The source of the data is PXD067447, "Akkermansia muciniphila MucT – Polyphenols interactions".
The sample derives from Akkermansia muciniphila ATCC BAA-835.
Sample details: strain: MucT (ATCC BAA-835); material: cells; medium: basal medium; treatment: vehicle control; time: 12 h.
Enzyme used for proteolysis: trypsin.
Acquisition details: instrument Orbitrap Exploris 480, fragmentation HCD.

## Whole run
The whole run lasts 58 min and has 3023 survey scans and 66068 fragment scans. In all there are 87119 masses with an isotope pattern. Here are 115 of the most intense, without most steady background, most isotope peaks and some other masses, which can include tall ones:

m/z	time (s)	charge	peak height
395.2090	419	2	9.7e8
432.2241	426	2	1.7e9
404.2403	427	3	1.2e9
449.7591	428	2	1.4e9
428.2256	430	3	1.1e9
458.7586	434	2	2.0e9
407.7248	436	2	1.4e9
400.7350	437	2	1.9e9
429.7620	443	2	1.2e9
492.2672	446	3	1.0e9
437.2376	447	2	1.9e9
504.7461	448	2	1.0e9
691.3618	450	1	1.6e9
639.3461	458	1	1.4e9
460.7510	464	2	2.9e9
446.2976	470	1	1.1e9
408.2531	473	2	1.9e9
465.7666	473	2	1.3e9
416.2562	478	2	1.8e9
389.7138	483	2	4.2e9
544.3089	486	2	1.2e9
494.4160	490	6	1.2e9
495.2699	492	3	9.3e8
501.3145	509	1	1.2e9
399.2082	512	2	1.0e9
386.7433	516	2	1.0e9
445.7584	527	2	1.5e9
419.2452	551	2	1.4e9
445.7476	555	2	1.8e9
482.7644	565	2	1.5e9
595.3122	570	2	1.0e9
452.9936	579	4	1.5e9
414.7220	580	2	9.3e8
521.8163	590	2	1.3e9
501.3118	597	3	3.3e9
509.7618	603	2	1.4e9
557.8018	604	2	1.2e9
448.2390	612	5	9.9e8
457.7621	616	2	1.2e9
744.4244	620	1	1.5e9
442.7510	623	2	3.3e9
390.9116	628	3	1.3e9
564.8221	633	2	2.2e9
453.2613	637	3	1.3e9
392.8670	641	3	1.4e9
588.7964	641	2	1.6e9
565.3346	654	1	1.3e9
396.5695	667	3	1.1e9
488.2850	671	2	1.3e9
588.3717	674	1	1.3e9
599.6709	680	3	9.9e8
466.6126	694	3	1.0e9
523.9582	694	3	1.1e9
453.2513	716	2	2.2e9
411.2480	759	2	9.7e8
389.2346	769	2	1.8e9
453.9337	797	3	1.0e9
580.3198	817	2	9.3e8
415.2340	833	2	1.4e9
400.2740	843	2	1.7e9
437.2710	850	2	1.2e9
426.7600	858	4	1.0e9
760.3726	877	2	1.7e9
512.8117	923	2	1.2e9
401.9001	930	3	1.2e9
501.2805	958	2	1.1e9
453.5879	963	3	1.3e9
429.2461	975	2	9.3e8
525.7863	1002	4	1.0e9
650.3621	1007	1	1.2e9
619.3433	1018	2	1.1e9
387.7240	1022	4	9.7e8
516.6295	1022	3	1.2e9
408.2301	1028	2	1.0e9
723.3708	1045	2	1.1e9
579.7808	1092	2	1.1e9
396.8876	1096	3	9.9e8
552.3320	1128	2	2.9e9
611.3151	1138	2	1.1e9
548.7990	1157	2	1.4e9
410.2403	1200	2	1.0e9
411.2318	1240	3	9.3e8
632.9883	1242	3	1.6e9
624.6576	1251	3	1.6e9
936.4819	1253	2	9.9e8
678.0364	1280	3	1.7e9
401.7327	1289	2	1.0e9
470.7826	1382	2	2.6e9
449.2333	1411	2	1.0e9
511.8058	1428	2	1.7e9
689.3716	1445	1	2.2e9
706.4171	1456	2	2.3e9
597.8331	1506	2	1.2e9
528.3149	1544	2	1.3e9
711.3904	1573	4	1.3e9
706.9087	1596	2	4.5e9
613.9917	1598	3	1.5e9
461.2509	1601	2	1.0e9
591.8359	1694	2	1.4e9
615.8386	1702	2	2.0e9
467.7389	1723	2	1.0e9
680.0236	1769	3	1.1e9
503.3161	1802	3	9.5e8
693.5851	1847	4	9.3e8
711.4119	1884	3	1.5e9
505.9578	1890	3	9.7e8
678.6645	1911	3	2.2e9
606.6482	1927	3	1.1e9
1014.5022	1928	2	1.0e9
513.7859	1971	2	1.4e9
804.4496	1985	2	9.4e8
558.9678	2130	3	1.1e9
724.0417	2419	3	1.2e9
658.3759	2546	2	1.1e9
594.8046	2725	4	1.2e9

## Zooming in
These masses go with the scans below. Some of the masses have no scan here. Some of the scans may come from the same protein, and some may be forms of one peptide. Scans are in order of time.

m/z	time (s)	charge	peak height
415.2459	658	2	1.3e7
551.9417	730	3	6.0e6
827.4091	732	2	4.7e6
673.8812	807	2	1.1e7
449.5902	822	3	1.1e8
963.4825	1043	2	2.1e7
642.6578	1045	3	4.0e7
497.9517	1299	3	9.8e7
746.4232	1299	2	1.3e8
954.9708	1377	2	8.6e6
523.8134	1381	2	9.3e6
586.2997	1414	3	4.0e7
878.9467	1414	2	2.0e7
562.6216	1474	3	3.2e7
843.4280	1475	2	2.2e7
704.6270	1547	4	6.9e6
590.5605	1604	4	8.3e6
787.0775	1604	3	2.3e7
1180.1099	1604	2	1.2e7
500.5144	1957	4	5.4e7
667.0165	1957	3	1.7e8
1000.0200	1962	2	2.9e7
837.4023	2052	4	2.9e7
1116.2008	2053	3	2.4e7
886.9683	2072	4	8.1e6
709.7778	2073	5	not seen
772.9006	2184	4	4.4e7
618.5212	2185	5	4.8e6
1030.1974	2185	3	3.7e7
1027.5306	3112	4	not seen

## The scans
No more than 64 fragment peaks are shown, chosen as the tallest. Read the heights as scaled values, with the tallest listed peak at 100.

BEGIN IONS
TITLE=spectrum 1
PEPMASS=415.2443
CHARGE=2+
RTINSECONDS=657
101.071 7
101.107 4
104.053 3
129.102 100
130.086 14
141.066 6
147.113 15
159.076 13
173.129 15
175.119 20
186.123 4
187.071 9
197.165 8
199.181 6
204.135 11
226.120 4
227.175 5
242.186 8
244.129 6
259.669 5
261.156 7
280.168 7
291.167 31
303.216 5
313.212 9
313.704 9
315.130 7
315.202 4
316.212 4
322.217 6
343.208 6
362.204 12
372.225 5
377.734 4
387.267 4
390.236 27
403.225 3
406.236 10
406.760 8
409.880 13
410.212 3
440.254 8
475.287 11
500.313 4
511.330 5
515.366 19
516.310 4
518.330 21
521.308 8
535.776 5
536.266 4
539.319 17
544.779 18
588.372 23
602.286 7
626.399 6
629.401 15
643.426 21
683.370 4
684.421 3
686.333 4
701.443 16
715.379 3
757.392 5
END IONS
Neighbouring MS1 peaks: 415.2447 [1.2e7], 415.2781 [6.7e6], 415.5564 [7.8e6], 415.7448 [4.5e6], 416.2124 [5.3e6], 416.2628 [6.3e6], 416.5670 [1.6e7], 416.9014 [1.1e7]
Call: (pyro)-QSIKVSGK (0.99)
Source protein: beta-galactosidase (Amuc_0824, B2UQC2)
What each peak is:
  129.10 y1-H2O
  291.17 y3
  390.24 y4
  518.33 y5
  539.32 b5
  147.11 y1
  130.09 y1-NH3
  204.14 y2
  406.24 precursor-H2O^2+
  440.25 b4
  521.31 b5-H2O
  101.07 imm(Q)
  261.16 b5-H2O^2+
  244.13 internal VSG
  372.23 y4-H2O
  259.67 y5^2+
  226.12 internal VSG-H2O
  316.21 y6^2+
  683.37 b7
  315.20 internal KVS
  101.11 imm(K)
  186.12 y2-H2O

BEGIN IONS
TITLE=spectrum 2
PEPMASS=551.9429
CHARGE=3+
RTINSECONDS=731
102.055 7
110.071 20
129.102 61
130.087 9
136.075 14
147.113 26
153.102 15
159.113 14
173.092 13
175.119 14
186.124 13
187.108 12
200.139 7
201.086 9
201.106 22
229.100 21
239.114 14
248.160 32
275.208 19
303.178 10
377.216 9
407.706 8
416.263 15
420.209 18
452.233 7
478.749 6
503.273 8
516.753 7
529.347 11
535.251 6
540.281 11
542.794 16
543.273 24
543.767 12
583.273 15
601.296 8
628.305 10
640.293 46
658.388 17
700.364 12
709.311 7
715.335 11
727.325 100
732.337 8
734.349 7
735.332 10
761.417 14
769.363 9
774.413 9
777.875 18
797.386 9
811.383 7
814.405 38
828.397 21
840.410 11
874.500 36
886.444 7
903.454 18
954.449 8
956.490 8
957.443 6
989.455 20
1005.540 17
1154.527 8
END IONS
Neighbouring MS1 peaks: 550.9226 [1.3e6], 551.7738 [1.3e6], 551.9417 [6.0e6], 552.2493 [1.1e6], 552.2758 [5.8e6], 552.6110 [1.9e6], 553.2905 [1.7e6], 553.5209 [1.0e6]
Call: VSGKQAENISGYGDTK (0.99)
Source protein: beta-galactosidase (Amuc_0824, B2UQC2)
What each peak is:
  727.33 y7
  129.10 y1-H2O
  640.29 y6
  814.41 b8
  248.16 y2
  147.11 y1
  777.88 y15^2+
  420.21 y4
  583.27 y5
  136.08 imm(Y)
  159.11 a2
  173.09 y3-H2O^2+
  186.12 internal GK
  700.36 b7
  187.11 b2
  840.41 y8
  201.09 internal AE
  797.39 b8-NH3
  769.36 y15-NH3^2+
  130.09 y1-NH3
  954.45 y9
  407.71 b8^2+
  1154.53 y11
  709.31 y7-H2O
  102.06 imm(E)
Another precursor seems to contribute: THVKKGDEVEIIAGR, charge 3, m/z 551.31; its peaks: y1 175.12, b2 239.11, y3 303.18, y4 416.26, y5 529.35, y6 658.39

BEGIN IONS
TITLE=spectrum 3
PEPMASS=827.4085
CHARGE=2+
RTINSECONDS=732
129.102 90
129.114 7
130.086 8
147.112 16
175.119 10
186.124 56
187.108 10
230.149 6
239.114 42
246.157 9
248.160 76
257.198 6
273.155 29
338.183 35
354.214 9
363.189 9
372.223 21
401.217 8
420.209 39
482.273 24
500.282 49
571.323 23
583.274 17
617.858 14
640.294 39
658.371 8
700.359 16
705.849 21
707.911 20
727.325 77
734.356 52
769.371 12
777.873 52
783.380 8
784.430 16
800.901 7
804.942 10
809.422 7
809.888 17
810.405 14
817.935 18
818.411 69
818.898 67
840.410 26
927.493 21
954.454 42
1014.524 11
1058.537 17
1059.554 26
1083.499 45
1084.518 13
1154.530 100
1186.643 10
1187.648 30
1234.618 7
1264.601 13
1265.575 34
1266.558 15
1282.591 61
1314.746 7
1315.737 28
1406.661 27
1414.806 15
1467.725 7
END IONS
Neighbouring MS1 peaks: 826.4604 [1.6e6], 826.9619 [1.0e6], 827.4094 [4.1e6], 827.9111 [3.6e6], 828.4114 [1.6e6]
Same neutral mass as scan 2, in a different charge state and at about the same time. The peaks in common include scan 2's y4, y5, y6, y7, y8, y9, y11 and y15^2+.
Call: VSGKQAENISGYGDTK (0.99)
Source protein: beta-galactosidase (Amuc_0824, B2UQC2)
What each peak is:
  1154.53 y11
  129.10 y1-H2O
  727.33 y7
  248.16 y2
  818.41 precursor-H2O^2+
  818.90 precursor-NH3^2+
  1282.59 y12
  186.12 internal GK
  734.36 y14^2+
  777.87 y15^2+
  500.28 b5
  1083.50 y10
  954.45 y9
  420.21 y4
  640.29 y6
  1265.58 y12-NH3
  273.16 internal SGK
  1406.66 b14
  840.41 y8
  482.27 b5-H2O
  571.32 b6
  372.22 b4
  705.85 y13^2+
  927.49 b9
  583.27 y5
  147.11 y1
  700.36 b7
  1264.60 y12-H2O
  769.37 y15-NH3^2+
  1014.52 b10
  187.11 b2
  363.19 y3
  354.21 b4-H2O
  401.22 internal SGKQ
  130.09 y1-NH3
  1234.62 b12
  1467.73 y14
  230.15 y2-H2O

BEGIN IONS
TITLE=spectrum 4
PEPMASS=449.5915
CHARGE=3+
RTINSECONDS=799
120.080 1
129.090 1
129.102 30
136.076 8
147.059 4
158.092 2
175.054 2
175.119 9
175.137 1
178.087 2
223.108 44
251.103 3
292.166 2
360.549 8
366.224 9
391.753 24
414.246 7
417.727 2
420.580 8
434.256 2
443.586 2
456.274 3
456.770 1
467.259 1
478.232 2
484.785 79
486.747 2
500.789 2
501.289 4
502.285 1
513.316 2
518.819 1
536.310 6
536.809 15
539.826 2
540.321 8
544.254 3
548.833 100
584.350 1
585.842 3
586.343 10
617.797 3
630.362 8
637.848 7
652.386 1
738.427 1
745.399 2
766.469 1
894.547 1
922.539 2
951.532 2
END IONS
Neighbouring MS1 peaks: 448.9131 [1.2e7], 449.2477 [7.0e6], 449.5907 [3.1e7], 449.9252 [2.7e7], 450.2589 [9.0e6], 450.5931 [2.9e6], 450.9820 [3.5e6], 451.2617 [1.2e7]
Call: SYKGEIRVPAAR (0.99)
Source protein: beta-galactosidase (Amuc_0824, B2UQC2)
What each peak is:
  548.83 y10^2+
  484.79 y9^2+
  223.11 a2
  391.75 y7^2+
  366.22 y10^3+
  175.12 y1
  420.58 y11^3+
  136.08 imm(Y)
  630.36 y11^2+
  540.32 y10-NH3^2+
  414.25 y4
  251.10 b2
  456.27 y8^2+
  513.32 y5
  292.17 internal YK
  417.73 b7^2+
  443.59 precursor-H2O^3+
  158.09 y1-NH3
  539.83 y10-H2O^2+
  951.53 y9-NH3
  478.23 internal YKGE
  652.39 y6-NH3
  467.26 b8^2+

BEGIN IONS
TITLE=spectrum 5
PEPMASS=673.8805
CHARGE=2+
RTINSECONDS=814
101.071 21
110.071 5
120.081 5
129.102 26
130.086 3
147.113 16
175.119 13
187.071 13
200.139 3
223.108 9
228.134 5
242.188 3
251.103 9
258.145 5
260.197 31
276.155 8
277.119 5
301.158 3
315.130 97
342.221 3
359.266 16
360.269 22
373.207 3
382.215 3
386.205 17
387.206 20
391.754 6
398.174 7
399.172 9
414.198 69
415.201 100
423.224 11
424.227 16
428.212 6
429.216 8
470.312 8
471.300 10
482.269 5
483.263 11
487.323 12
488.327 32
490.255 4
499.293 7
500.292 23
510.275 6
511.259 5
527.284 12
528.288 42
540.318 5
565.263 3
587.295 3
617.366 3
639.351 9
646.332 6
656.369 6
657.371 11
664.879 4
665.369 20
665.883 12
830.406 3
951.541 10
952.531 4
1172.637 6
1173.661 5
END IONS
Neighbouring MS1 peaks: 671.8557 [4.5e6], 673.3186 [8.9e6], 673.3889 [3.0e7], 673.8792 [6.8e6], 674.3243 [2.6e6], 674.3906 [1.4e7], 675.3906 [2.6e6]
Same neutral mass as scan 4, in a different charge state and at about the same time. The peaks in common include that scan's b2, y1 and y7^2+.
Call: SYKGEIRVPAAR (0.90)
Source protein: beta-galactosidase (Amuc_0824, B2UQC2)
What each peak is:
  665.37 precursor-NH3^2+
  175.12 y1
  951.54 y9-NH3
  223.11 a2
  251.10 b2
  391.75 y7^2+
  1172.64 b11
  540.32 y10-NH3^2+
  664.88 precursor-H2O^2+
  565.26 b5

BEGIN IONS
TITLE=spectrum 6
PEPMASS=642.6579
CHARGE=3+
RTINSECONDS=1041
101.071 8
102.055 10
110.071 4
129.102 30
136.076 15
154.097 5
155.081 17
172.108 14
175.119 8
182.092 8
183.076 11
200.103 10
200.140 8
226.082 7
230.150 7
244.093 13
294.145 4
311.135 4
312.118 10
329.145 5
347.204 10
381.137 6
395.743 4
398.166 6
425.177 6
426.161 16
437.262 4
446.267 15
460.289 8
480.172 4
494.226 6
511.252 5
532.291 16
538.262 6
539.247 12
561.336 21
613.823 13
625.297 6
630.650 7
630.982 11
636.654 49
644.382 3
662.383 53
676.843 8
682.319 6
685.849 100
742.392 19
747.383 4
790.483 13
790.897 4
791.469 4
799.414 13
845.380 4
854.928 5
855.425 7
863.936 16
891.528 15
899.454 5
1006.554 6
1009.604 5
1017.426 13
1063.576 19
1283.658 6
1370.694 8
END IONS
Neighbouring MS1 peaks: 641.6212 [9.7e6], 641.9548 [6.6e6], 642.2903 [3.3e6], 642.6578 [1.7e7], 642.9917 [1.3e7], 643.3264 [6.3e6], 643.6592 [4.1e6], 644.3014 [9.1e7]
Call: QAENISGYGDTKTTITAR (0.99)
Source protein: beta-galactosidase (Amuc_0824, B2UQC2)
What each peak is:
  685.85 y13^2+
  662.38 y6
  636.65 precursor-H2O^3+
  561.34 y5
  742.39 y14^2+
  1063.58 y10
  532.29 y10^2+
  863.94 y16^2+
  426.16 b4-NH3
  136.08 imm(Y)
  446.27 y8^2+
  891.53 y8
  172.11 a2
  799.41 y15^2+
  790.48 y7
  1017.43 b10-H2O
  244.09 internal EN
  613.82 y11^2+
  539.25 b5-NH3
  183.08 b2-NH3
  200.10 b2
  102.06 imm(E)
  312.12 b3-NH3
  347.20 y3
  460.29 y4
  182.09 b2-H2O
  676.84 y13-H2O^2+
  101.07 a1
  1370.69 y13
  175.12 y1
  855.43 y16-NH3^2+
  226.08 internal EN-H2O
  230.15 internal TK
  682.32 b7-H2O
  1283.66 y12
  538.26 b5-H2O
  625.30 b6-H2O
  1006.55 y9
  425.18 b4-H2O
  854.93 y16-H2O^2+
  899.45 y17^2+
  329.15 b3
  790.90 y15-NH3^2+
  395.74 y7^2+
  437.26 y8-H2O^2+
  845.38 b8-H2O
  311.14 b3-H2O

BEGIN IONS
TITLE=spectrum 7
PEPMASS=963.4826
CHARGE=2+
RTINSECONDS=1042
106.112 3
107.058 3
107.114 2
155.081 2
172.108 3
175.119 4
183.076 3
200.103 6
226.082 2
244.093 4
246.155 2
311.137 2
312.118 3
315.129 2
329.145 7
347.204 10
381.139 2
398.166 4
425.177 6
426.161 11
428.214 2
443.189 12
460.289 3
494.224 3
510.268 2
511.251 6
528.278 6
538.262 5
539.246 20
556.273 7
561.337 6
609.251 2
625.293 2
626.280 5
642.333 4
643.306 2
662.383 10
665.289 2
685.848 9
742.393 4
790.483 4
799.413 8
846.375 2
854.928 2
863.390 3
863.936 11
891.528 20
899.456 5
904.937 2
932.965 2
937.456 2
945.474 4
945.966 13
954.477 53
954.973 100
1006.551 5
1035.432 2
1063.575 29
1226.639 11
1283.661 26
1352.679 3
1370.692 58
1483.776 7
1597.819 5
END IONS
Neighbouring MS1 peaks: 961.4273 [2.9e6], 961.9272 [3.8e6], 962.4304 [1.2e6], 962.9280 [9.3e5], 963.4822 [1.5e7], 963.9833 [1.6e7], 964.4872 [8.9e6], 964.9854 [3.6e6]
Same neutral mass as scan 6, in a different charge state and at about the same time. The peaks in common include that scan's y10, y12, y13, y13^2+, y14^2+, y15^2+, y16^2+ and y17^2+.
Call: QAENISGYGDTKTTITAR (0.99)
Source protein: beta-galactosidase (Amuc_0824, B2UQC2)
What each peak is:
  954.97 precursor-NH3^2+
  1370.69 y13
  954.48 precursor-H2O^2+
  1063.58 y10
  1283.66 y12
  539.25 b5-NH3
  891.53 y8
  443.19 b4
  863.94 y16^2+
  426.16 b4-NH3
  1226.64 y11
  662.38 y6
  347.20 y3
  685.85 y13^2+
  799.41 y15^2+
  329.15 b3
  1483.78 y14
  556.27 b5
  200.10 b2
  561.34 y5
  528.28 a5
  425.18 b4-H2O
  538.26 b5-H2O
  1597.82 y15
  899.46 y17^2+
  1006.55 y9
  626.28 b6-NH3
  790.48 y7
  175.12 y1
  742.39 y14^2+
  244.09 internal EN
  642.33 y12^2+
  460.29 y4
  312.12 b3-NH3
  863.39 b8
  172.11 a2
  1352.68 y13-H2O
  183.08 b2-NH3
  625.29 b6-H2O
  643.31 b6
  854.93 y16-H2O^2+
  428.21 internal AENI
  246.16 y2
  315.13 internal AEN
  1035.43 b10
  226.08 internal EN-H2O
  311.14 b3-H2O

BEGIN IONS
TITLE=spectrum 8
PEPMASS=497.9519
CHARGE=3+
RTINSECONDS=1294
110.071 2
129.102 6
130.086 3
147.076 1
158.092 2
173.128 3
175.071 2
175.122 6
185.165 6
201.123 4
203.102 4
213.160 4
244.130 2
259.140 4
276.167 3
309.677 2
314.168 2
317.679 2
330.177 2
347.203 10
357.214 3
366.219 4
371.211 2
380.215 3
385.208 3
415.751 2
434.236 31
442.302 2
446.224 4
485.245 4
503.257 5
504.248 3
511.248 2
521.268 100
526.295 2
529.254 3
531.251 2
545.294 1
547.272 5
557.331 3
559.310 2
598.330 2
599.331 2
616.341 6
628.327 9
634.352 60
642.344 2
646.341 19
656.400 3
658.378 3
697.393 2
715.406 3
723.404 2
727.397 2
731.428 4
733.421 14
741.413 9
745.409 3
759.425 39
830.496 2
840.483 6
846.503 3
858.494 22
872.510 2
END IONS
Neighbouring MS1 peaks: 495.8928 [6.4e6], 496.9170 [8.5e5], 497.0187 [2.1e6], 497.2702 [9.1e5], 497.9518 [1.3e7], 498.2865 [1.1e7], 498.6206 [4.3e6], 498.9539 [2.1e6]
Call: TTDKTVLVLSSATR (0.99)
Source protein: beta-galactosidase (Amuc_0824, B2UQC2)
What each peak is:
  521.27 y5
  634.35 y6
  759.43 b7
  434.24 y4
  858.49 b8
  646.34 b6
  733.42 y7
  347.20 y3
  628.33 b6-H2O
  741.41 b7-H2O
  840.48 b8-H2O
  616.34 y6-H2O
  185.17 internal VL-CO
  503.26 y5-H2O
  547.27 b5
  201.12 internal TV
  259.14 y2-NH3
  446.22 b4
  213.16 internal VL
  731.43 a7
  203.10 b2
  173.13 internal TV-CO
  276.17 y2
  715.41 y7-H2O
  380.22 b7^2+
  846.50 y8
  830.50 a8
  244.13 internal DK
  158.09 y1-NH3
  330.18 y3-NH3
  317.68 y6^2+
  442.30 internal KTVL
  175.07 internal SS
  371.21 b7-H2O^2+
  147.08 internal SS-CO

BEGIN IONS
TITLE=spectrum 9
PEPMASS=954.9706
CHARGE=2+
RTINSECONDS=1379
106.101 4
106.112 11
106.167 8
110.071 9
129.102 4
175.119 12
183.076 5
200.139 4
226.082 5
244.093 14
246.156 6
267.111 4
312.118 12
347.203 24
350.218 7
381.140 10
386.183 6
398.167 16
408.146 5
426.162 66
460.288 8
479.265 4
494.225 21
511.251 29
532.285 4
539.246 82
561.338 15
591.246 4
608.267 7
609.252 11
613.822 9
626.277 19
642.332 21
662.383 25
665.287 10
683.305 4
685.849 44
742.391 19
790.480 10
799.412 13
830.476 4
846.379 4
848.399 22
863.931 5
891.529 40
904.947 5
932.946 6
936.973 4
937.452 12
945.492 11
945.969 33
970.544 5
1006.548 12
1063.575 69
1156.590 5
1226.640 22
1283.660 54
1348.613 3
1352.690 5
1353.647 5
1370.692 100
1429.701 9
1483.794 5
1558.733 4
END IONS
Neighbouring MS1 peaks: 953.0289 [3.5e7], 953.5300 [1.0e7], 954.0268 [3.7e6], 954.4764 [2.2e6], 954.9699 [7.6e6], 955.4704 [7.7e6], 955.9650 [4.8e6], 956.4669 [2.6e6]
Compared with scan 7, the neutral mass is about 17.02 Da lighter. Recurring here: that scan's y11, y12, y12^2+, y13, y13^2+, y14^2+, y15^2+ and y16^2+. Shifted by that mass: that scan's b2 to 183.08, b3 to 312.12, b4 to 426.16, b5 to 539.25, b6 to 626.28.
Call: (pyro)-QAENISGYGDTKTTITAR (0.99)
Source protein: beta-galactosidase (Amuc_0824, B2UQC2)
What each peak is:
  1370.69 y13
  539.25 b5
  1063.58 y10
  426.16 b4
  1283.66 y12
  685.85 y13^2+
  891.53 y8
  945.97 precursor-H2O^2+
  511.25 a5
  662.38 y6
  347.20 y3
  1226.64 y11
  642.33 y12^2+
  626.28 b6
  742.39 y14^2+
  398.17 a4
  561.34 y5
  244.09 internal EN
  799.41 y15^2+
  1006.55 y9
  175.12 y1
  312.12 b3
  609.25 b6-NH3
  790.48 y7
  665.29 b7-H2O
  613.82 y11^2+
  460.29 y4
  608.27 b6-H2O
  246.16 y2
  226.08 internal EN-H2O
  1352.69 y13-H2O
  863.93 y16^2+
  408.15 b4-H2O
  183.08 b2
  532.29 y10^2+
  683.31 b7
  1348.61 b13

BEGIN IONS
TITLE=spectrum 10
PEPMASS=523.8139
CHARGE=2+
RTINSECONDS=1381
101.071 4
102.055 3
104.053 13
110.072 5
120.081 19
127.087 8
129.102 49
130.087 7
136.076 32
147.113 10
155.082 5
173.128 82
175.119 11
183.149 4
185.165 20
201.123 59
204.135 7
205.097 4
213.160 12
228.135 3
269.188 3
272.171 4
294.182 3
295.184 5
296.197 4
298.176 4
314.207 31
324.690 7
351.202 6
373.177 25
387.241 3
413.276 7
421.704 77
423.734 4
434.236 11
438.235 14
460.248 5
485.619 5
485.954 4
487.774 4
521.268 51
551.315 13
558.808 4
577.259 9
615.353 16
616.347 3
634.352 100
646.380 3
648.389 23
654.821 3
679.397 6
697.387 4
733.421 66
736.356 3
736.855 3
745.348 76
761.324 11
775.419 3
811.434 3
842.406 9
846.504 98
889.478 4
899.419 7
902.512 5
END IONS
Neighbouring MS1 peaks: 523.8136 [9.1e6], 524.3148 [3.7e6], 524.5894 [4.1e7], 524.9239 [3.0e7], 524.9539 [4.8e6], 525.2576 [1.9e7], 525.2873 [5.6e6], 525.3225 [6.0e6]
Compared with scan 8, this peptide measures about 445.22 Da lighter. The peaks in common include that scan's y4, y5, y6, y7 and y8. Moved by the same mass: scan 8's b6 to 201.12 (b2 here), b7 to 314.21 (b3 here), b8 to 413.28 (b4 here).
Call: TVLVLSSATR (0.99)
Source protein: beta-galactosidase (Amuc_0824, B2UQC2)
What each peak is:
  634.35 y6
  846.50 y8
  173.13 a2
  733.42 y7
  201.12 b2
  521.27 y5
  314.21 b3
  185.17 internal VL-CO
  213.16 internal VL
  175.12 y1
  434.24 y4
  413.28 b4
  296.20 b3-H2O
  616.35 y6-H2O
Another precursor seems to contribute: MGNKESNYPLSFGK, charge 3, m/z 524.59; its peaks: y1 147.11, y2 204.14, y3 351.20, y4 438.24, y5 551.32, b7 761.32, y7 811.43

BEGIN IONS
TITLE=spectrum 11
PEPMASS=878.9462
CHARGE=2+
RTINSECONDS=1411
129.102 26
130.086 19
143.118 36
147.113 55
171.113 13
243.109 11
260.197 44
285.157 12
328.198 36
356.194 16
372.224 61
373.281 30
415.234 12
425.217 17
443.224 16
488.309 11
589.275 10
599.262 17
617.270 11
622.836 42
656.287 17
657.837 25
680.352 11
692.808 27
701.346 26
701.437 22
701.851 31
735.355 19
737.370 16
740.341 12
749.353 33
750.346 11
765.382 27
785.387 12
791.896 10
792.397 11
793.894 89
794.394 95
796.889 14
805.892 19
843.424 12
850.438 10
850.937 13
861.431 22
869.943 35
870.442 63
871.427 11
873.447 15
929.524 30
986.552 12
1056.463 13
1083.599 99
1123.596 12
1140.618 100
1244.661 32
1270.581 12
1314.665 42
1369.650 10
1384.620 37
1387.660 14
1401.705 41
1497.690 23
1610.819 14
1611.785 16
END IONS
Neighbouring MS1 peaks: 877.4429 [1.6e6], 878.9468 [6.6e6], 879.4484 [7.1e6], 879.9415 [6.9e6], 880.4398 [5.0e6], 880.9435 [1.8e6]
Call: GLGGASC(pam)GPGPMGRDIIK (0.90)
Source protein: beta-galactosidase (Amuc_0824, B2UQC2)
What each peak is:
  1140.62 y11
  1083.60 y10
  794.39 y16^2+ isotope
  793.89 y16^2+
  870.44 precursor-NH3^2+
  147.11 y1
  260.20 y2
  1314.67 y12
  1401.71 y13
  1384.62 b15
  143.12 a2
  328.20 a5
  869.94 precursor-H2O^2+
  749.35 b16^2+
  701.85 y13^2+ isotope
  929.52 y8
  373.28 y3
  765.38 y15^2+
  692.81 b15^2+
  129.10 y1-H2O
  701.35 y13^2+
  657.84 y12^2+
  1497.69 b16
  701.44 y6
  805.89 b17^2+
  130.09 y1-NH3
  599.26 b7-H2O
  656.29 b8-H2O
  425.22 b6-H2O
  443.22 b6
  356.19 b5
  796.89 b17-H2O^2+
  171.11 b2
  850.94 y17^2+ isotope
  1056.46 b12
  1123.60 y11-NH3
  986.55 y9
  785.39 y16-NH3^2+
  740.34 b16-H2O^2+
  285.16 b4
  617.27 b7
  488.31 y4
  589.28 a7
  850.44 y17^2+

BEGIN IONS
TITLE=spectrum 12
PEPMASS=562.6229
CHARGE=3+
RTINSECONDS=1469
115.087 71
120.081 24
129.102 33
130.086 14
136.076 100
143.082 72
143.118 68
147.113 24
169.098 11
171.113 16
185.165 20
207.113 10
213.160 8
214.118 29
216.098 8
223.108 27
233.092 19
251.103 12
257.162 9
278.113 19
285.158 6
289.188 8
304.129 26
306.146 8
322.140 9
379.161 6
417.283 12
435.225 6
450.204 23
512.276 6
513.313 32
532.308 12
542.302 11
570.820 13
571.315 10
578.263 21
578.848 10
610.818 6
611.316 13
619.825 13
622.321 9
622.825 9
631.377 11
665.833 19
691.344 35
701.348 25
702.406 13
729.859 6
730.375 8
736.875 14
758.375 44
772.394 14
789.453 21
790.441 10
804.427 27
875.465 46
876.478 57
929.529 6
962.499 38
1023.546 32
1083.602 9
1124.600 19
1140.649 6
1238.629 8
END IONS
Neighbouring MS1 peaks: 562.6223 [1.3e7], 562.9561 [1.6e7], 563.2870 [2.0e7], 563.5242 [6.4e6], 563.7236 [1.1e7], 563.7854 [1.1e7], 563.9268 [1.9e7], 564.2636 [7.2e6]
Against scan 11, this peptide measures about 71.03 Da lighter. Shared peaks include scan 11's b2, b4, y1, y8 and y10. Shifted by that mass, divided by the ion's charge: that scan's y12^2+ to 622.32, y13^2+ to 665.83, y15^2+ to 729.86, y16^2+ to 758.38.
Call: GLGGASCGPGPMGRDIIK (0.99)
Source protein: beta-galactosidase (Amuc_0824, B2UQC2)
What each peak is:
  143.12 a2
  758.38 y16^2+
  129.10 y1-H2O
  701.35 y14^2+
  147.11 y1
  665.83 y13^2+
  171.11 b2
  130.09 y1-NH3
  570.82 y11^2+
  542.30 y10^2+
  622.83 y12^2+ isotope
  257.16 a4
  1083.60 y10
  622.32 y12^2+
  216.10 internal GAS
  929.53 y8
  729.86 y15^2+
  285.16 b4
Another precursor seems to contribute: YSALIQGMDK, charge 2, m/z 563.29; its peaks: b2 251.10, b3 322.14, b4 435.23, y4 450.20, y5 578.26, y6 691.34, y7 804.43, y8 875.47, y9 962.50

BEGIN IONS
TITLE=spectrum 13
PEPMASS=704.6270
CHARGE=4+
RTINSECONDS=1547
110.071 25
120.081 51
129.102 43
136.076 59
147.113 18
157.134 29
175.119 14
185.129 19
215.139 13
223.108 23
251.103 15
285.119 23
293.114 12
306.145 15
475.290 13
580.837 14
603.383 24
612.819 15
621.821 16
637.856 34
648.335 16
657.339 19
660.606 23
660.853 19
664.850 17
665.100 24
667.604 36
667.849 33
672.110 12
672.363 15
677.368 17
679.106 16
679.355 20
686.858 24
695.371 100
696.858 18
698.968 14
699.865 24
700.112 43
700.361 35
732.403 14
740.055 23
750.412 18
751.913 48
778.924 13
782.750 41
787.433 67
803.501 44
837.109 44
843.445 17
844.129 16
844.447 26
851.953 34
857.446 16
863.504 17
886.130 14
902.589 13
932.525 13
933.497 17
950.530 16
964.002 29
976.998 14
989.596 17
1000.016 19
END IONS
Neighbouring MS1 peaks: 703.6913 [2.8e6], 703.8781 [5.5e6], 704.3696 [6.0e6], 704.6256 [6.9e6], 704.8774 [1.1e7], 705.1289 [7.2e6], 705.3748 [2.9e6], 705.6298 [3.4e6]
Call: ELKHELLSYEAIDNGNSVTVKQSIK (0.99)
Source protein: beta-galactosidase (Amuc_0824, B2UQC2)
What each peak is:
  695.37 y13^2+
  787.43 y15^2+
  136.08 imm(Y)
  751.91 y14^2+
  803.50 y7
  129.10 y1-H2O
  700.36 precursor-NH3^4+
  851.95 y16^2+
  637.86 y12^2+
  157.13 internal AI-CO
  110.07 imm(H)
  686.86 y13-NH3^2+
  603.38 y5
  223.11 internal SY-CO
  657.34 b11^2+
  185.13 internal AI
  147.11 y1
  750.41 b6
  843.45 y16-NH3^2+
  863.50 b7
  989.60 y9
  648.34 b11-H2O^2+
  950.53 b8
  621.82 b10^2+
  251.10 internal SY
  612.82 b10-H2O^2+
  672.36 y24^4+
  977.00 y18^2+
  580.84 y11^2+
  732.40 b6-H2O
  778.92 y15-NH3^2+
  932.53 b8-H2O
  475.29 y4
  215.14 a2
  293.11 internal YE

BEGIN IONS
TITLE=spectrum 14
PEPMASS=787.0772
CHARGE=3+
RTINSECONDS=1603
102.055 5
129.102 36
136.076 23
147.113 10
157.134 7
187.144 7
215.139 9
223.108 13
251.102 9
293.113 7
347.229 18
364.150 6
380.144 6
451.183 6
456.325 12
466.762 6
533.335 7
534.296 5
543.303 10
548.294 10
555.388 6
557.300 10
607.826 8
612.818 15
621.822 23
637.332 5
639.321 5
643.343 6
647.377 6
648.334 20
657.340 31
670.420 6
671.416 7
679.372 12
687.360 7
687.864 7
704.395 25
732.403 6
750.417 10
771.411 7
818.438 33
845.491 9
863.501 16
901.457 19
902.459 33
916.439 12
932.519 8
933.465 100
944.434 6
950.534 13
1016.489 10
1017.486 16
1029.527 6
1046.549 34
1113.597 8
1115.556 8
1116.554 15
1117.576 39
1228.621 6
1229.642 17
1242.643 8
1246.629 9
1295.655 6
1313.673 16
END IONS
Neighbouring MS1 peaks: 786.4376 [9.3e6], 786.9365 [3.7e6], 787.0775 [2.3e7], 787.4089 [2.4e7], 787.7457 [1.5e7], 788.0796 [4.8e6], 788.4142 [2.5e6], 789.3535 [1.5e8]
Against scan 13, the neutral mass is about 456.27 Da lighter. The peaks in common include scan 13's b6, b7, b8, b10^2+, b11^2+ and y1. Shifted by that mass: that scan's y7 to 347.23 (y3 here), y9 to 533.34 (y5 here).
Call: ELKHELLSYEAIDNGNSVTVK (0.99)
Source protein: beta-galactosidase (Amuc_0824, B2UQC2)
What each peak is:
  933.47 y9
  1117.58 y11
  129.10 y1-H2O
  1046.55 y10
  818.44 y8
  657.34 b11^2+
  704.40 y7
  621.82 b10^2+
  136.08 imm(Y)
  648.33 b11-H2O^2+
  347.23 y3
  863.50 b7
  1313.67 b11
  612.82 b10-H2O^2+
  223.11 internal SY-CO
  950.53 b8
  916.44 y9-NH3
  147.11 y1
  750.42 b6
  548.29 b9-H2O^2+
  557.30 b9^2+
  215.14 a2
  251.10 internal SY
  1246.63 y12
  845.49 b7-H2O
  1242.64 b10
  932.52 b8-H2O
  1113.60 b9
  293.11 internal YE
  533.34 y5
  1029.53 y10-NH3
  732.40 b6-H2O
  466.76 b8-H2O^2+
  380.14 internal SYE
  1228.62 y12-H2O
  1295.66 b11-H2O
  647.38 y6
  364.15 internal YEA
  451.18 internal SYEA
  102.06 a1
  637.33 b5

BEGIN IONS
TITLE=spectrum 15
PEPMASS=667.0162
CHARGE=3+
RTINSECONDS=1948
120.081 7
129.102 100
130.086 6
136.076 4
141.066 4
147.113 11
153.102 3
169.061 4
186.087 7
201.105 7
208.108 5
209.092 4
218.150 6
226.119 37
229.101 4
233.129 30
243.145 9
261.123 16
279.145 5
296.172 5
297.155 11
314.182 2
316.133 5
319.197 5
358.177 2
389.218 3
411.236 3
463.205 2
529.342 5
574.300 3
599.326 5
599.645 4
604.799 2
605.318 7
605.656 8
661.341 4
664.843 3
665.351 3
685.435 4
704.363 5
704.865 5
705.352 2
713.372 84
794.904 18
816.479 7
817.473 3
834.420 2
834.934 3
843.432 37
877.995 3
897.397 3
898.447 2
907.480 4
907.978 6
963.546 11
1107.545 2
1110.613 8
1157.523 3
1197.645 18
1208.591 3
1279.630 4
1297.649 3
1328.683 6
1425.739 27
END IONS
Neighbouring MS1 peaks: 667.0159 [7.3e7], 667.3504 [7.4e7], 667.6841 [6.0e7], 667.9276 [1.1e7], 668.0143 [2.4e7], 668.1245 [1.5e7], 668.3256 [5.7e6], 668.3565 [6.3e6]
Call: ANKPYPMSFFMRPITAK (0.99)
Source protein: beta-galactosidase (Amuc_0824, B2UQC2)
What each peak is:
  129.10 y1-H2O
  713.37 y12^2+
  843.43 y14^2+
  233.13 internal PY-CO
  1425.74 y12
  1197.65 y10
  794.90 y13^2+
  261.12 internal PY
  147.11 y1
  297.16 b3-NH3
  963.55 y8
  243.15 internal NK
  1110.61 y9
  605.66 y15^3+ isotope
  816.48 y7
  201.11 internal PM-CO
  120.08 imm(F)
  605.32 y15^3+
  186.09 b2
  1328.68 y11
  130.09 y1-NH3
  907.98 y15^2+ isotope
  218.15 y2
  319.20 y3
  316.13 internal PMS
  704.87 y12-NH3^2+
  296.17 b3-H2O
  704.36 y12-H2O^2+
  599.33 y10^2+
  229.10 internal PM
  907.48 y15^2+
  685.44 y6
  661.34 precursor-NH3^3+
  169.06 b2-NH3
  136.08 imm(Y)
  574.30 b5
  665.35 y11^2+ isotope
  664.84 y11^2+
  389.22 internal KPY
  411.24 b4
  358.18 internal PYP
  834.42 y14-H2O^2+
  463.21 internal PMSF
  314.18 b3

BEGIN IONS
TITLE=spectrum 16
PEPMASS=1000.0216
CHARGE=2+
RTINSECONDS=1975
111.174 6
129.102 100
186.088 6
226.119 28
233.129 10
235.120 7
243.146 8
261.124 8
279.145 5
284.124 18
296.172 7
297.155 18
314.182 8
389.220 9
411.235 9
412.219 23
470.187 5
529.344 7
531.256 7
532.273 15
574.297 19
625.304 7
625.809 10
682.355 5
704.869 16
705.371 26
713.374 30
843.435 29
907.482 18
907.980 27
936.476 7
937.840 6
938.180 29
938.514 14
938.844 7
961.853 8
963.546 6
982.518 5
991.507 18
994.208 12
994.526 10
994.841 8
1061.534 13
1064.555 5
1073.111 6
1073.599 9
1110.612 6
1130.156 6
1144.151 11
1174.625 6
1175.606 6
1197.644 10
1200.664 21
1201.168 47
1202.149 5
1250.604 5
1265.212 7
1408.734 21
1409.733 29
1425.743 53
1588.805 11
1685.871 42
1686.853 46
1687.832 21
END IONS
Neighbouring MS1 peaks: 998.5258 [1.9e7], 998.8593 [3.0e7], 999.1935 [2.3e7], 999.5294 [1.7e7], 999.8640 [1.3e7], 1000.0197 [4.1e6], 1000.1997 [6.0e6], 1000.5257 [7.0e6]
Same neutral mass as scan 15, in a different charge state and at about the same time. The peaks in common include that scan's b5, y8, y9, y10, y12, y12^2+, y14^2+ and y15^2+.
Call: ANKPYPMSFFMRPITAK (0.99)
Source protein: beta-galactosidase (Amuc_0824, B2UQC2)
What each peak is:
  129.10 y1-H2O
  1425.74 y12
  1685.87 y14
  713.37 y12^2+
  1409.73 y12-NH3 isotope
  843.44 y14^2+
  907.98 y15^2+ isotope
  705.37 y12-NH3^2+ isotope
  1408.73 y12-NH3
  574.30 b5
  907.48 y15^2+
  297.16 b3-NH3
  991.51 precursor-NH3^2+
  704.87 y12-NH3^2+
  532.27 internal FMRP
  1588.81 y13
  1197.64 y10
  389.22 internal KPY
  411.24 b4
  314.18 b3
  296.17 b3-H2O
  529.34 y5
  963.55 y8
  1110.61 y9
  186.09 b2

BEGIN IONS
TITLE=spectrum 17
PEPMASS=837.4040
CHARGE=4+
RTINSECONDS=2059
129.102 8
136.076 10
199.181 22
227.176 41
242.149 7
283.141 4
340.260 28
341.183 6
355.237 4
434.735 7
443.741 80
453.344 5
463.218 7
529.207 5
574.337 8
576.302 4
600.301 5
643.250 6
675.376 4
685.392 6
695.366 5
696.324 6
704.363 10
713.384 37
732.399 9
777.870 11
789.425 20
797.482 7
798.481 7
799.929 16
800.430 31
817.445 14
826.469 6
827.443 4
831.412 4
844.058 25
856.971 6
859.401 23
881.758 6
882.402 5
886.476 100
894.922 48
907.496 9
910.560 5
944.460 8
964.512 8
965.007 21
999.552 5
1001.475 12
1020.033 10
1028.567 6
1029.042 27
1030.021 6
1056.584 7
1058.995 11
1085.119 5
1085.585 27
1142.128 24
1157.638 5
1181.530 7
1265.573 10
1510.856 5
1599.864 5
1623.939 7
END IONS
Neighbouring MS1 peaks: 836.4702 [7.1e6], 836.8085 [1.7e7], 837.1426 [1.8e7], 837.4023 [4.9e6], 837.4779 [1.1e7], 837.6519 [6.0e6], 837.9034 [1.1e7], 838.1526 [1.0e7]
Call: LGYELQLPANMDNVAYYGRGPEENYADRK (0.90)
Source protein: beta-galactosidase (Amuc_0824, B2UQC2)
What each peak is:
  894.92 y15^2+
  800.43 b7-NH3
  844.06 y22^3+
  859.40 y14^2+
  817.45 b7
  1001.48 y17^2+
  777.87 y13^2+
  1059.00 y18^2+
  136.08 imm(Y)
  704.36 b6
  1265.57 y22^2+
  129.10 y1-H2O
  944.46 y16^2+
  463.22 b4
  1181.53 y20^2+
  643.25 internal PANMDN
  881.76 y23^3+
  529.21 internal PANMD
  283.14 internal PAN
  355.24 internal LQL
  576.30 b5

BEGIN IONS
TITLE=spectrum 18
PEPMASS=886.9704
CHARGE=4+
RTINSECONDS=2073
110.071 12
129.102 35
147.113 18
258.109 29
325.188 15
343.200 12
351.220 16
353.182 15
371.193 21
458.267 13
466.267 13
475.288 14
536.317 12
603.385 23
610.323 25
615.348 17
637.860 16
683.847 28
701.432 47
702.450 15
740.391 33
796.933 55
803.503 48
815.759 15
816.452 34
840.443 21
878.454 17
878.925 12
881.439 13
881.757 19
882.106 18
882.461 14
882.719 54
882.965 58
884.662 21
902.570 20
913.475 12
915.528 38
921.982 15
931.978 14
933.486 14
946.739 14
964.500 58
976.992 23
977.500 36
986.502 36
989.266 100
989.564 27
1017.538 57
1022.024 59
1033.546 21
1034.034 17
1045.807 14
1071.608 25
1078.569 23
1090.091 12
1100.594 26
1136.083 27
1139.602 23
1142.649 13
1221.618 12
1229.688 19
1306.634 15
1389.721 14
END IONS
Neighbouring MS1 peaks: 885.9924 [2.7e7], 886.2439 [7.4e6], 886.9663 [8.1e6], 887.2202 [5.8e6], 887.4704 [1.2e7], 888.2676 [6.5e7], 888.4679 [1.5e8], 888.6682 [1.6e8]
Relative to scan 13, the neutral mass is about 729.37 Da heavier. The peaks in common include scan 13's y1, y4, y5, y7, y12^2+ and y18^2+. Moved by the same mass, divided by the ion's charge: scan 13's b10^2+ to 986.50 (b17^2+ here), b11^2+ to 1022.02 (b18^2+ here).
Call: SMANGLRELKHELLSYEAIDNGNSVTVKQSIK (0.99)
Source protein: beta-galactosidase (Amuc_0824, B2UQC2)
What each peak is:
  1022.02 b18^2+
  882.97 precursor-NH3^4+ isotope
  796.93 b14^2+
  882.72 precursor-NH3^4+
  803.50 y7
  986.50 b17^2+
  977.50 b17-H2O^2+
  129.10 y1-H2O
  740.39 b13^2+
  683.85 b12^2+
  1136.08 b20^2+
  1100.59 b10
  610.32 b11-H2O^2+
  603.39 y5
  1078.57 b19^2+
  976.99 y18^2+
  840.44 b15^2+
  1033.55 y19^2+
  902.57 y8
  881.76 b24^3+
  147.11 y1
  637.86 y12^2+
  921.98 b16^2+
  702.45 y6
  815.76 y22^3+
  882.46 precursor-H2O^4+
  933.49 y17^2+
  1389.72 y13
  475.29 y4
  1142.65 y11-H2O
  458.27 y4-NH3
  1090.09 y20^2+
  913.48 b16-NH3^2+
  1221.62 b22^2+
  110.07 imm(H)

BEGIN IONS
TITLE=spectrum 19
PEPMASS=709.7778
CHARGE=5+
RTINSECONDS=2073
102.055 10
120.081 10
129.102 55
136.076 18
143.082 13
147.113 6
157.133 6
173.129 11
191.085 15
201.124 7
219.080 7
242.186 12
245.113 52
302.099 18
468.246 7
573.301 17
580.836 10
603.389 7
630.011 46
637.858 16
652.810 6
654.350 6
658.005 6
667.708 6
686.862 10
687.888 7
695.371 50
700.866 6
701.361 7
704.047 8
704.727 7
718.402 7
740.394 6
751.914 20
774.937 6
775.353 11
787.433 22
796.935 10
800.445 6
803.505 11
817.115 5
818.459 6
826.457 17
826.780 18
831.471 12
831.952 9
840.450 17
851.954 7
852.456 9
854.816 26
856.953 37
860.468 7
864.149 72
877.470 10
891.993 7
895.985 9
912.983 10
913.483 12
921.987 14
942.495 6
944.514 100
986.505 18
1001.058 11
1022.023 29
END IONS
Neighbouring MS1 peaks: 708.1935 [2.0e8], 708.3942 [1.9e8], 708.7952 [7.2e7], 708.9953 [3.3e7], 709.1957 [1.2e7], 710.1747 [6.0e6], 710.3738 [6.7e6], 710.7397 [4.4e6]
The same neutral mass as scan 18, in a different charge state and at about the same time. Recurring here: that scan's b15^2+, b16^2+, b17^2+, b18^2+, y1, y5, y7 and y12^2+.
Call: SMANGLRELKHELLSYEAIDNGNSVTVKQSIK (0.90)
Source protein: beta-galactosidase (Amuc_0824, B2UQC2)
What each peak is:
  129.10 y1-H2O
  695.37 y13^2+
  1022.02 b18^2+
  787.43 y15^2+
  751.91 y14^2+
  986.51 b17^2+
  136.08 imm(Y)
  840.45 b15^2+
  637.86 y12^2+
  191.09 a2
  921.99 b16^2+
  913.48 b16-H2O^2+ isotope
  242.19 y2-H2O
  803.51 y7
  796.94 b14^2+
  580.84 y11^2+
  102.06 imm(E)
  686.86 y13-NH3^2+
  912.98 b16-H2O^2+
  852.46 y16^2+ isotope
  851.95 y16^2+
  219.08 b2
  603.39 y5
  658.01 b17^3+
  740.39 b13^2+
  147.11 y1

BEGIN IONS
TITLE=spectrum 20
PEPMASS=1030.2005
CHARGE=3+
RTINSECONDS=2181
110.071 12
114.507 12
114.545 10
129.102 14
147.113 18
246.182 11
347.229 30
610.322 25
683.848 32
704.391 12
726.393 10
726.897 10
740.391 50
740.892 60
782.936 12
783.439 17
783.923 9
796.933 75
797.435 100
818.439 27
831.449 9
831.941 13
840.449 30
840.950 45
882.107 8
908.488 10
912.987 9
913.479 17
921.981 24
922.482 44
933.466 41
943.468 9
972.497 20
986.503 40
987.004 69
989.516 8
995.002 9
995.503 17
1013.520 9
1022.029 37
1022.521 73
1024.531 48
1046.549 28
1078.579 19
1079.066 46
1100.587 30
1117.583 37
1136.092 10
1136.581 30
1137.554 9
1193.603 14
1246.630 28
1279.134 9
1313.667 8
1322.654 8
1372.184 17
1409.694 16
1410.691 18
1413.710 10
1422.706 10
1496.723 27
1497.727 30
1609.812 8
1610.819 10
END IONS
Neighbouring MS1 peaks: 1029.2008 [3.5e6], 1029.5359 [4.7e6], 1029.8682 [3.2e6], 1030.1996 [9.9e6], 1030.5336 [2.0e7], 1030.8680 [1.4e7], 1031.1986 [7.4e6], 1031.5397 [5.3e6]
Relative to scan 18, the neutral mass is about 456.27 Da lighter. Recurring here: that scan's b12^2+, b13^2+, b14^2+, b15^2+, b16^2+, b17^2+, b18^2+ and y1. Shifted by that mass: scan 18's y6 to 246.18 (y2 here), y7 to 347.23 (y3 here), y13 to 933.47 (y9 here).
Call: SMANGLRELKHELLSYEAIDNGNSVTVK (0.99)
Source protein: beta-galactosidase (Amuc_0824, B2UQC2)
What each peak is:
  797.44 b14^2+ isotope
  796.93 b14^2+
  987.00 b17^2+ isotope
  740.89 b13^2+ isotope
  740.39 b13^2+
  1024.53 precursor-NH3^3+
  840.95 b15^2+ isotope
  922.48 b16^2+ isotope
  933.47 y9
  986.50 b17^2+
  1117.58 y11
  1022.03 b18^2+
  683.85 b12^2+
  840.45 b15^2+
  1100.59 b10
  1497.73 y14 isotope
  347.23 y3
  1046.55 y10
  1246.63 y12
  1496.72 y14
  818.44 y8
  610.32 b11-H2O^2+
  921.98 b16^2+
  972.50 b9
  1410.69 y13 isotope
  147.11 y1
  995.50 y18^2+ isotope
  1409.69 y13
  129.10 y1-H2O
  831.94 b15-NH3^2+
  704.39 y7
  110.07 imm(H)
  246.18 y2
  1610.82 y15 isotope
  995.00 y18^2+
  831.45 b15-H2O^2+
  1609.81 y15

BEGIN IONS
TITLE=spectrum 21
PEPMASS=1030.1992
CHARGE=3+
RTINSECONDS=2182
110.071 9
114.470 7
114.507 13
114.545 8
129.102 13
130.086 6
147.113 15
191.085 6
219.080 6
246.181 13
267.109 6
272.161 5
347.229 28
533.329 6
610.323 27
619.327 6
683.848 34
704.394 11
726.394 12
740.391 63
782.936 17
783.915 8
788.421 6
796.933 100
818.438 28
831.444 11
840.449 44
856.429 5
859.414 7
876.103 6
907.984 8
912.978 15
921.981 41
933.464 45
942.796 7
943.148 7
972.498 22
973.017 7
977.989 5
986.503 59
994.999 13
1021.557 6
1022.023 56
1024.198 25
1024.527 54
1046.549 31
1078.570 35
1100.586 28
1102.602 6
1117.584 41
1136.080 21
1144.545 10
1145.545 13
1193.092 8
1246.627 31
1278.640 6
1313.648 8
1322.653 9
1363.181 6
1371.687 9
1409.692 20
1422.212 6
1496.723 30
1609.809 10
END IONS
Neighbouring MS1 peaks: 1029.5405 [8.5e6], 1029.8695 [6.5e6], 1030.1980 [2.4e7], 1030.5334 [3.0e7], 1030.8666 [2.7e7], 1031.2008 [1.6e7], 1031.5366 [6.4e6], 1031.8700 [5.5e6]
Same precursor as scan 20 and at about the same time. The peaks in common include scan 20's y9, y10, y11, y12, y13, y14, y15 and y18^2+.
Call: SMANGLRELKHELLSYEAIDNGNSVTVK (0.99)
Source protein: beta-galactosidase (Amuc_0824, B2UQC2)
What each peak is:
  796.93 b14^2+
  740.39 b13^2+
  986.50 b17^2+
  1022.02 b18^2+
  1024.53 precursor-NH3^3+
  933.46 y9
  840.45 b15^2+
  921.98 b16^2+
  1117.58 y11
  1078.57 b19^2+
  683.85 b12^2+
  1246.63 y12
  1046.55 y10
  1496.72 y14
  1100.59 b10
  818.44 y8
  347.23 y3
  610.32 b11-H2O^2+
  1024.20 precursor-H2O^3+
  972.50 b9
  1136.08 b20^2+
  1409.69 y13
  912.98 b16-H2O^2+
  147.11 y1
  995.00 y18^2+
  129.10 y1-H2O
  246.18 y2
  831.44 b15-H2O^2+
  704.39 y7
  1609.81 y15
  110.07 imm(H)
  1371.69 b25^2+
  1193.09 b21^2+
  859.41 b8
  533.33 y5
  1278.64 b23^2+
  788.42 b14-NH3^2+
  619.33 b11^2+
  267.11 internal HE
  219.08 b2
  1422.21 b26^2+
  191.09 a2
  130.09 y1-NH3
  977.99 b17-NH3^2+

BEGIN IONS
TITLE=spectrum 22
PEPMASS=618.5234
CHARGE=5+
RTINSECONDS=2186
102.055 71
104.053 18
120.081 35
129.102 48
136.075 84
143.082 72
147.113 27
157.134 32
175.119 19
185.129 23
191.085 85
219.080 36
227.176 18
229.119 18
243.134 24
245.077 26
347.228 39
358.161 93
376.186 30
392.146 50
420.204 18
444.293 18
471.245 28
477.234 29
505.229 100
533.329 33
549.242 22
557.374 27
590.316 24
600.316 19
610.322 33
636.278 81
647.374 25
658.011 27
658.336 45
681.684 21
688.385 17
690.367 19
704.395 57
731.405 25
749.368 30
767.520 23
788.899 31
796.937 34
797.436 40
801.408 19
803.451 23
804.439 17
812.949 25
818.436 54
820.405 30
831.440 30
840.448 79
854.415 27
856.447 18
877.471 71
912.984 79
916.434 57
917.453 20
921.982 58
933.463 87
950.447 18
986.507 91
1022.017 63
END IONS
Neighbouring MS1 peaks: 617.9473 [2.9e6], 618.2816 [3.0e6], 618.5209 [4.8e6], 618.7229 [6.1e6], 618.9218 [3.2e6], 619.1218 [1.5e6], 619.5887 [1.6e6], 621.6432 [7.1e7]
Same neutral mass as scan 20, in a different charge state and at about the same time. The peaks in common include scan 20's b16^2+, b17^2+, b18^2+, y1, y3, y7, y8 and y9.
Call: SMANGLRELKHELLSYEAIDNGNSVTVK (0.90)
Source protein: beta-galactosidase (Amuc_0824, B2UQC2)
What each peak is:
  986.51 b17^2+
  933.46 y9
  191.09 a2
  136.08 imm(Y)
  840.45 b15^2+
  912.98 b16-H2O^2+
  102.06 imm(E)
  1022.02 b18^2+
  921.98 b16^2+
  704.40 y7
  916.43 y9-NH3
  818.44 y8
  129.10 y1-H2O
  797.44 b14^2+ isotope
  347.23 y3
  219.08 b2
  796.94 b14^2+
  610.32 b11-H2O^2+
  533.33 y5
  157.13 internal AI-CO
  831.44 b15-H2O^2+
  477.23 internal YEAI
  147.11 y1
  658.01 b17^3+
  647.37 y6
  243.13 internal EL
  185.13 internal AI
  681.68 b18^3+
  801.41 y8-NH3
  104.05 imm(M)
  229.12 internal ID
  227.18 internal LL

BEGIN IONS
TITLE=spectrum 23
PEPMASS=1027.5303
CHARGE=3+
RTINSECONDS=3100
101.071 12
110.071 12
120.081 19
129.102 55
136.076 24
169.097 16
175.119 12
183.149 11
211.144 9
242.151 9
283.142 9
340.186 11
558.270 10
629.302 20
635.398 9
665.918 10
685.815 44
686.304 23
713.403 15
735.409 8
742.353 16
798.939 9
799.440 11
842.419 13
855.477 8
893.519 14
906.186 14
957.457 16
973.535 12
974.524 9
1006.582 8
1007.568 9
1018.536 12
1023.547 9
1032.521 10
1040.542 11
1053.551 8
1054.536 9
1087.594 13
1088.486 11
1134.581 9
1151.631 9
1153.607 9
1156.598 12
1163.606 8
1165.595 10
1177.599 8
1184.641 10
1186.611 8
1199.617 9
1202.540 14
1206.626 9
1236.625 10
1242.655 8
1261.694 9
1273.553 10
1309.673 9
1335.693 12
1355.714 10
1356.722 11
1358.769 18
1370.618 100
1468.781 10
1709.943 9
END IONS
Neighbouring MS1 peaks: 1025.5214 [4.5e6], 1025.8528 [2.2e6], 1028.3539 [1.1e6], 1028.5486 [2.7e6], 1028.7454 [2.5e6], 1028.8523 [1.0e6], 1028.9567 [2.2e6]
Call: GNPLELLRLGYELQLPANMDNVAYYGR as its M+1 isotope (0.90)
Source protein: beta-galactosidase (Amuc_0824, B2UQC2)
What each peak is:
  1370.62 y12
  685.82 y12^2+
  136.08 imm(Y)
  629.30 y5
  957.46 y8
  742.35 y13^2+
  1202.54 y10
  893.52 b8
  842.42 y7
  175.12 y1
  101.07 imm(Q)
  799.44 b14^2+ isotope
  340.19 internal PLE
  1088.49 y9
  1356.72 b12 isotope
  1273.55 y11
  1355.71 b12
  558.27 y4
  1709.94 b15
  283.14 internal PAN
  798.94 b14^2+
  1053.55 b19-NH3^2+
  855.48 b15^2+

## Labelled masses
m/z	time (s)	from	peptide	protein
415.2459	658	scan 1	(pyro)-QSIKVSGK	beta-galactosidase (B2UQC2)
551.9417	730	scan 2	VSGKQAENISGYGDTK	beta-galactosidase (B2UQC2)
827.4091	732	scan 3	VSGKQAENISGYGDTK	beta-galactosidase (B2UQC2)
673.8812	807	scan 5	SYKGEIRVPAAR	beta-galactosidase (B2UQC2)
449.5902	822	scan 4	SYKGEIRVPAAR	beta-galactosidase (B2UQC2)
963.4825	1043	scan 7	QAENISGYGDTKTTITAR	beta-galactosidase (B2UQC2)
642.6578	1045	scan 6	QAENISGYGDTKTTITAR	beta-galactosidase (B2UQC2)
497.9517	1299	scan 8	TTDKTVLVLSSATR	beta-galactosidase (B2UQC2)
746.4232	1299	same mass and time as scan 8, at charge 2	TTDKTVLVLSSATR	beta-galactosidase (B2UQC2)
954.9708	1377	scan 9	(pyro)-QAENISGYGDTKTTITAR	beta-galactosidase (B2UQC2)
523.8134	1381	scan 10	TVLVLSSATR	beta-galactosidase (B2UQC2)
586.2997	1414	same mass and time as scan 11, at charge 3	GLGGASC(pam)GPGPMGRDIIK	beta-galactosidase (B2UQC2)
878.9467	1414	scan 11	GLGGASC(pam)GPGPMGRDIIK	beta-galactosidase (B2UQC2)
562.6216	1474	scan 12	GLGGASCGPGPMGRDIIK	beta-galactosidase (B2UQC2)
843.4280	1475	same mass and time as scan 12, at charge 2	GLGGASCGPGPMGRDIIK	beta-galactosidase (B2UQC2)
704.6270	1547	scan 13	ELKHELLSYEAIDNGNSVTVKQSIK	beta-galactosidase (B2UQC2)
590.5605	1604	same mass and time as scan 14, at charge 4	ELKHELLSYEAIDNGNSVTVK	beta-galactosidase (B2UQC2)
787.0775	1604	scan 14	ELKHELLSYEAIDNGNSVTVK	beta-galactosidase (B2UQC2)
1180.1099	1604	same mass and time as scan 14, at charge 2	ELKHELLSYEAIDNGNSVTVK	beta-galactosidase (B2UQC2)
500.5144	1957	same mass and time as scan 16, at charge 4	ANKPYPMSFFMRPITAK	beta-galactosidase (B2UQC2)
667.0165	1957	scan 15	ANKPYPMSFFMRPITAK	beta-galactosidase (B2UQC2)
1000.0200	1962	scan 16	ANKPYPMSFFMRPITAK	beta-galactosidase (B2UQC2)
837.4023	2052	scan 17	LGYELQLPANMDNVAYYGRGPEENYADRK	beta-galactosidase (B2UQC2)
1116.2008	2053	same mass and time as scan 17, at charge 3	LGYELQLPANMDNVAYYGRGPEENYADRK	beta-galactosidase (B2UQC2)
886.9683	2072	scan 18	SMANGLRELKHELLSYEAIDNGNSVTVKQSIK	beta-galactosidase (B2UQC2)
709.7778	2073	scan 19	SMANGLRELKHELLSYEAIDNGNSVTVKQSIK	beta-galactosidase (B2UQC2)
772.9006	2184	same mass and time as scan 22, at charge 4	SMANGLRELKHELLSYEAIDNGNSVTVK	beta-galactosidase (B2UQC2)
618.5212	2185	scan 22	SMANGLRELKHELLSYEAIDNGNSVTVK	beta-galactosidase (B2UQC2)
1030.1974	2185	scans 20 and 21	SMANGLRELKHELLSYEAIDNGNSVTVK	beta-galactosidase (B2UQC2)
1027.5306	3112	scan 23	GNPLELLRLGYELQLPANMDNVAYYGR as its M+1 isotope	beta-galactosidase (B2UQC2)

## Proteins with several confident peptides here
- Scans 1, 2, 3, 4, 5, 6, 7, 8, 9, 10, 11, 12, 13, 14, 15, 16, 17, 18, 19, 20, 21, 22 and 23: 14 peptides of beta-galactosidase (Amuc_0824, B2UQC2). These scans cover residues 854-907, 942-978 and 1055-1115 of its 1264 residues.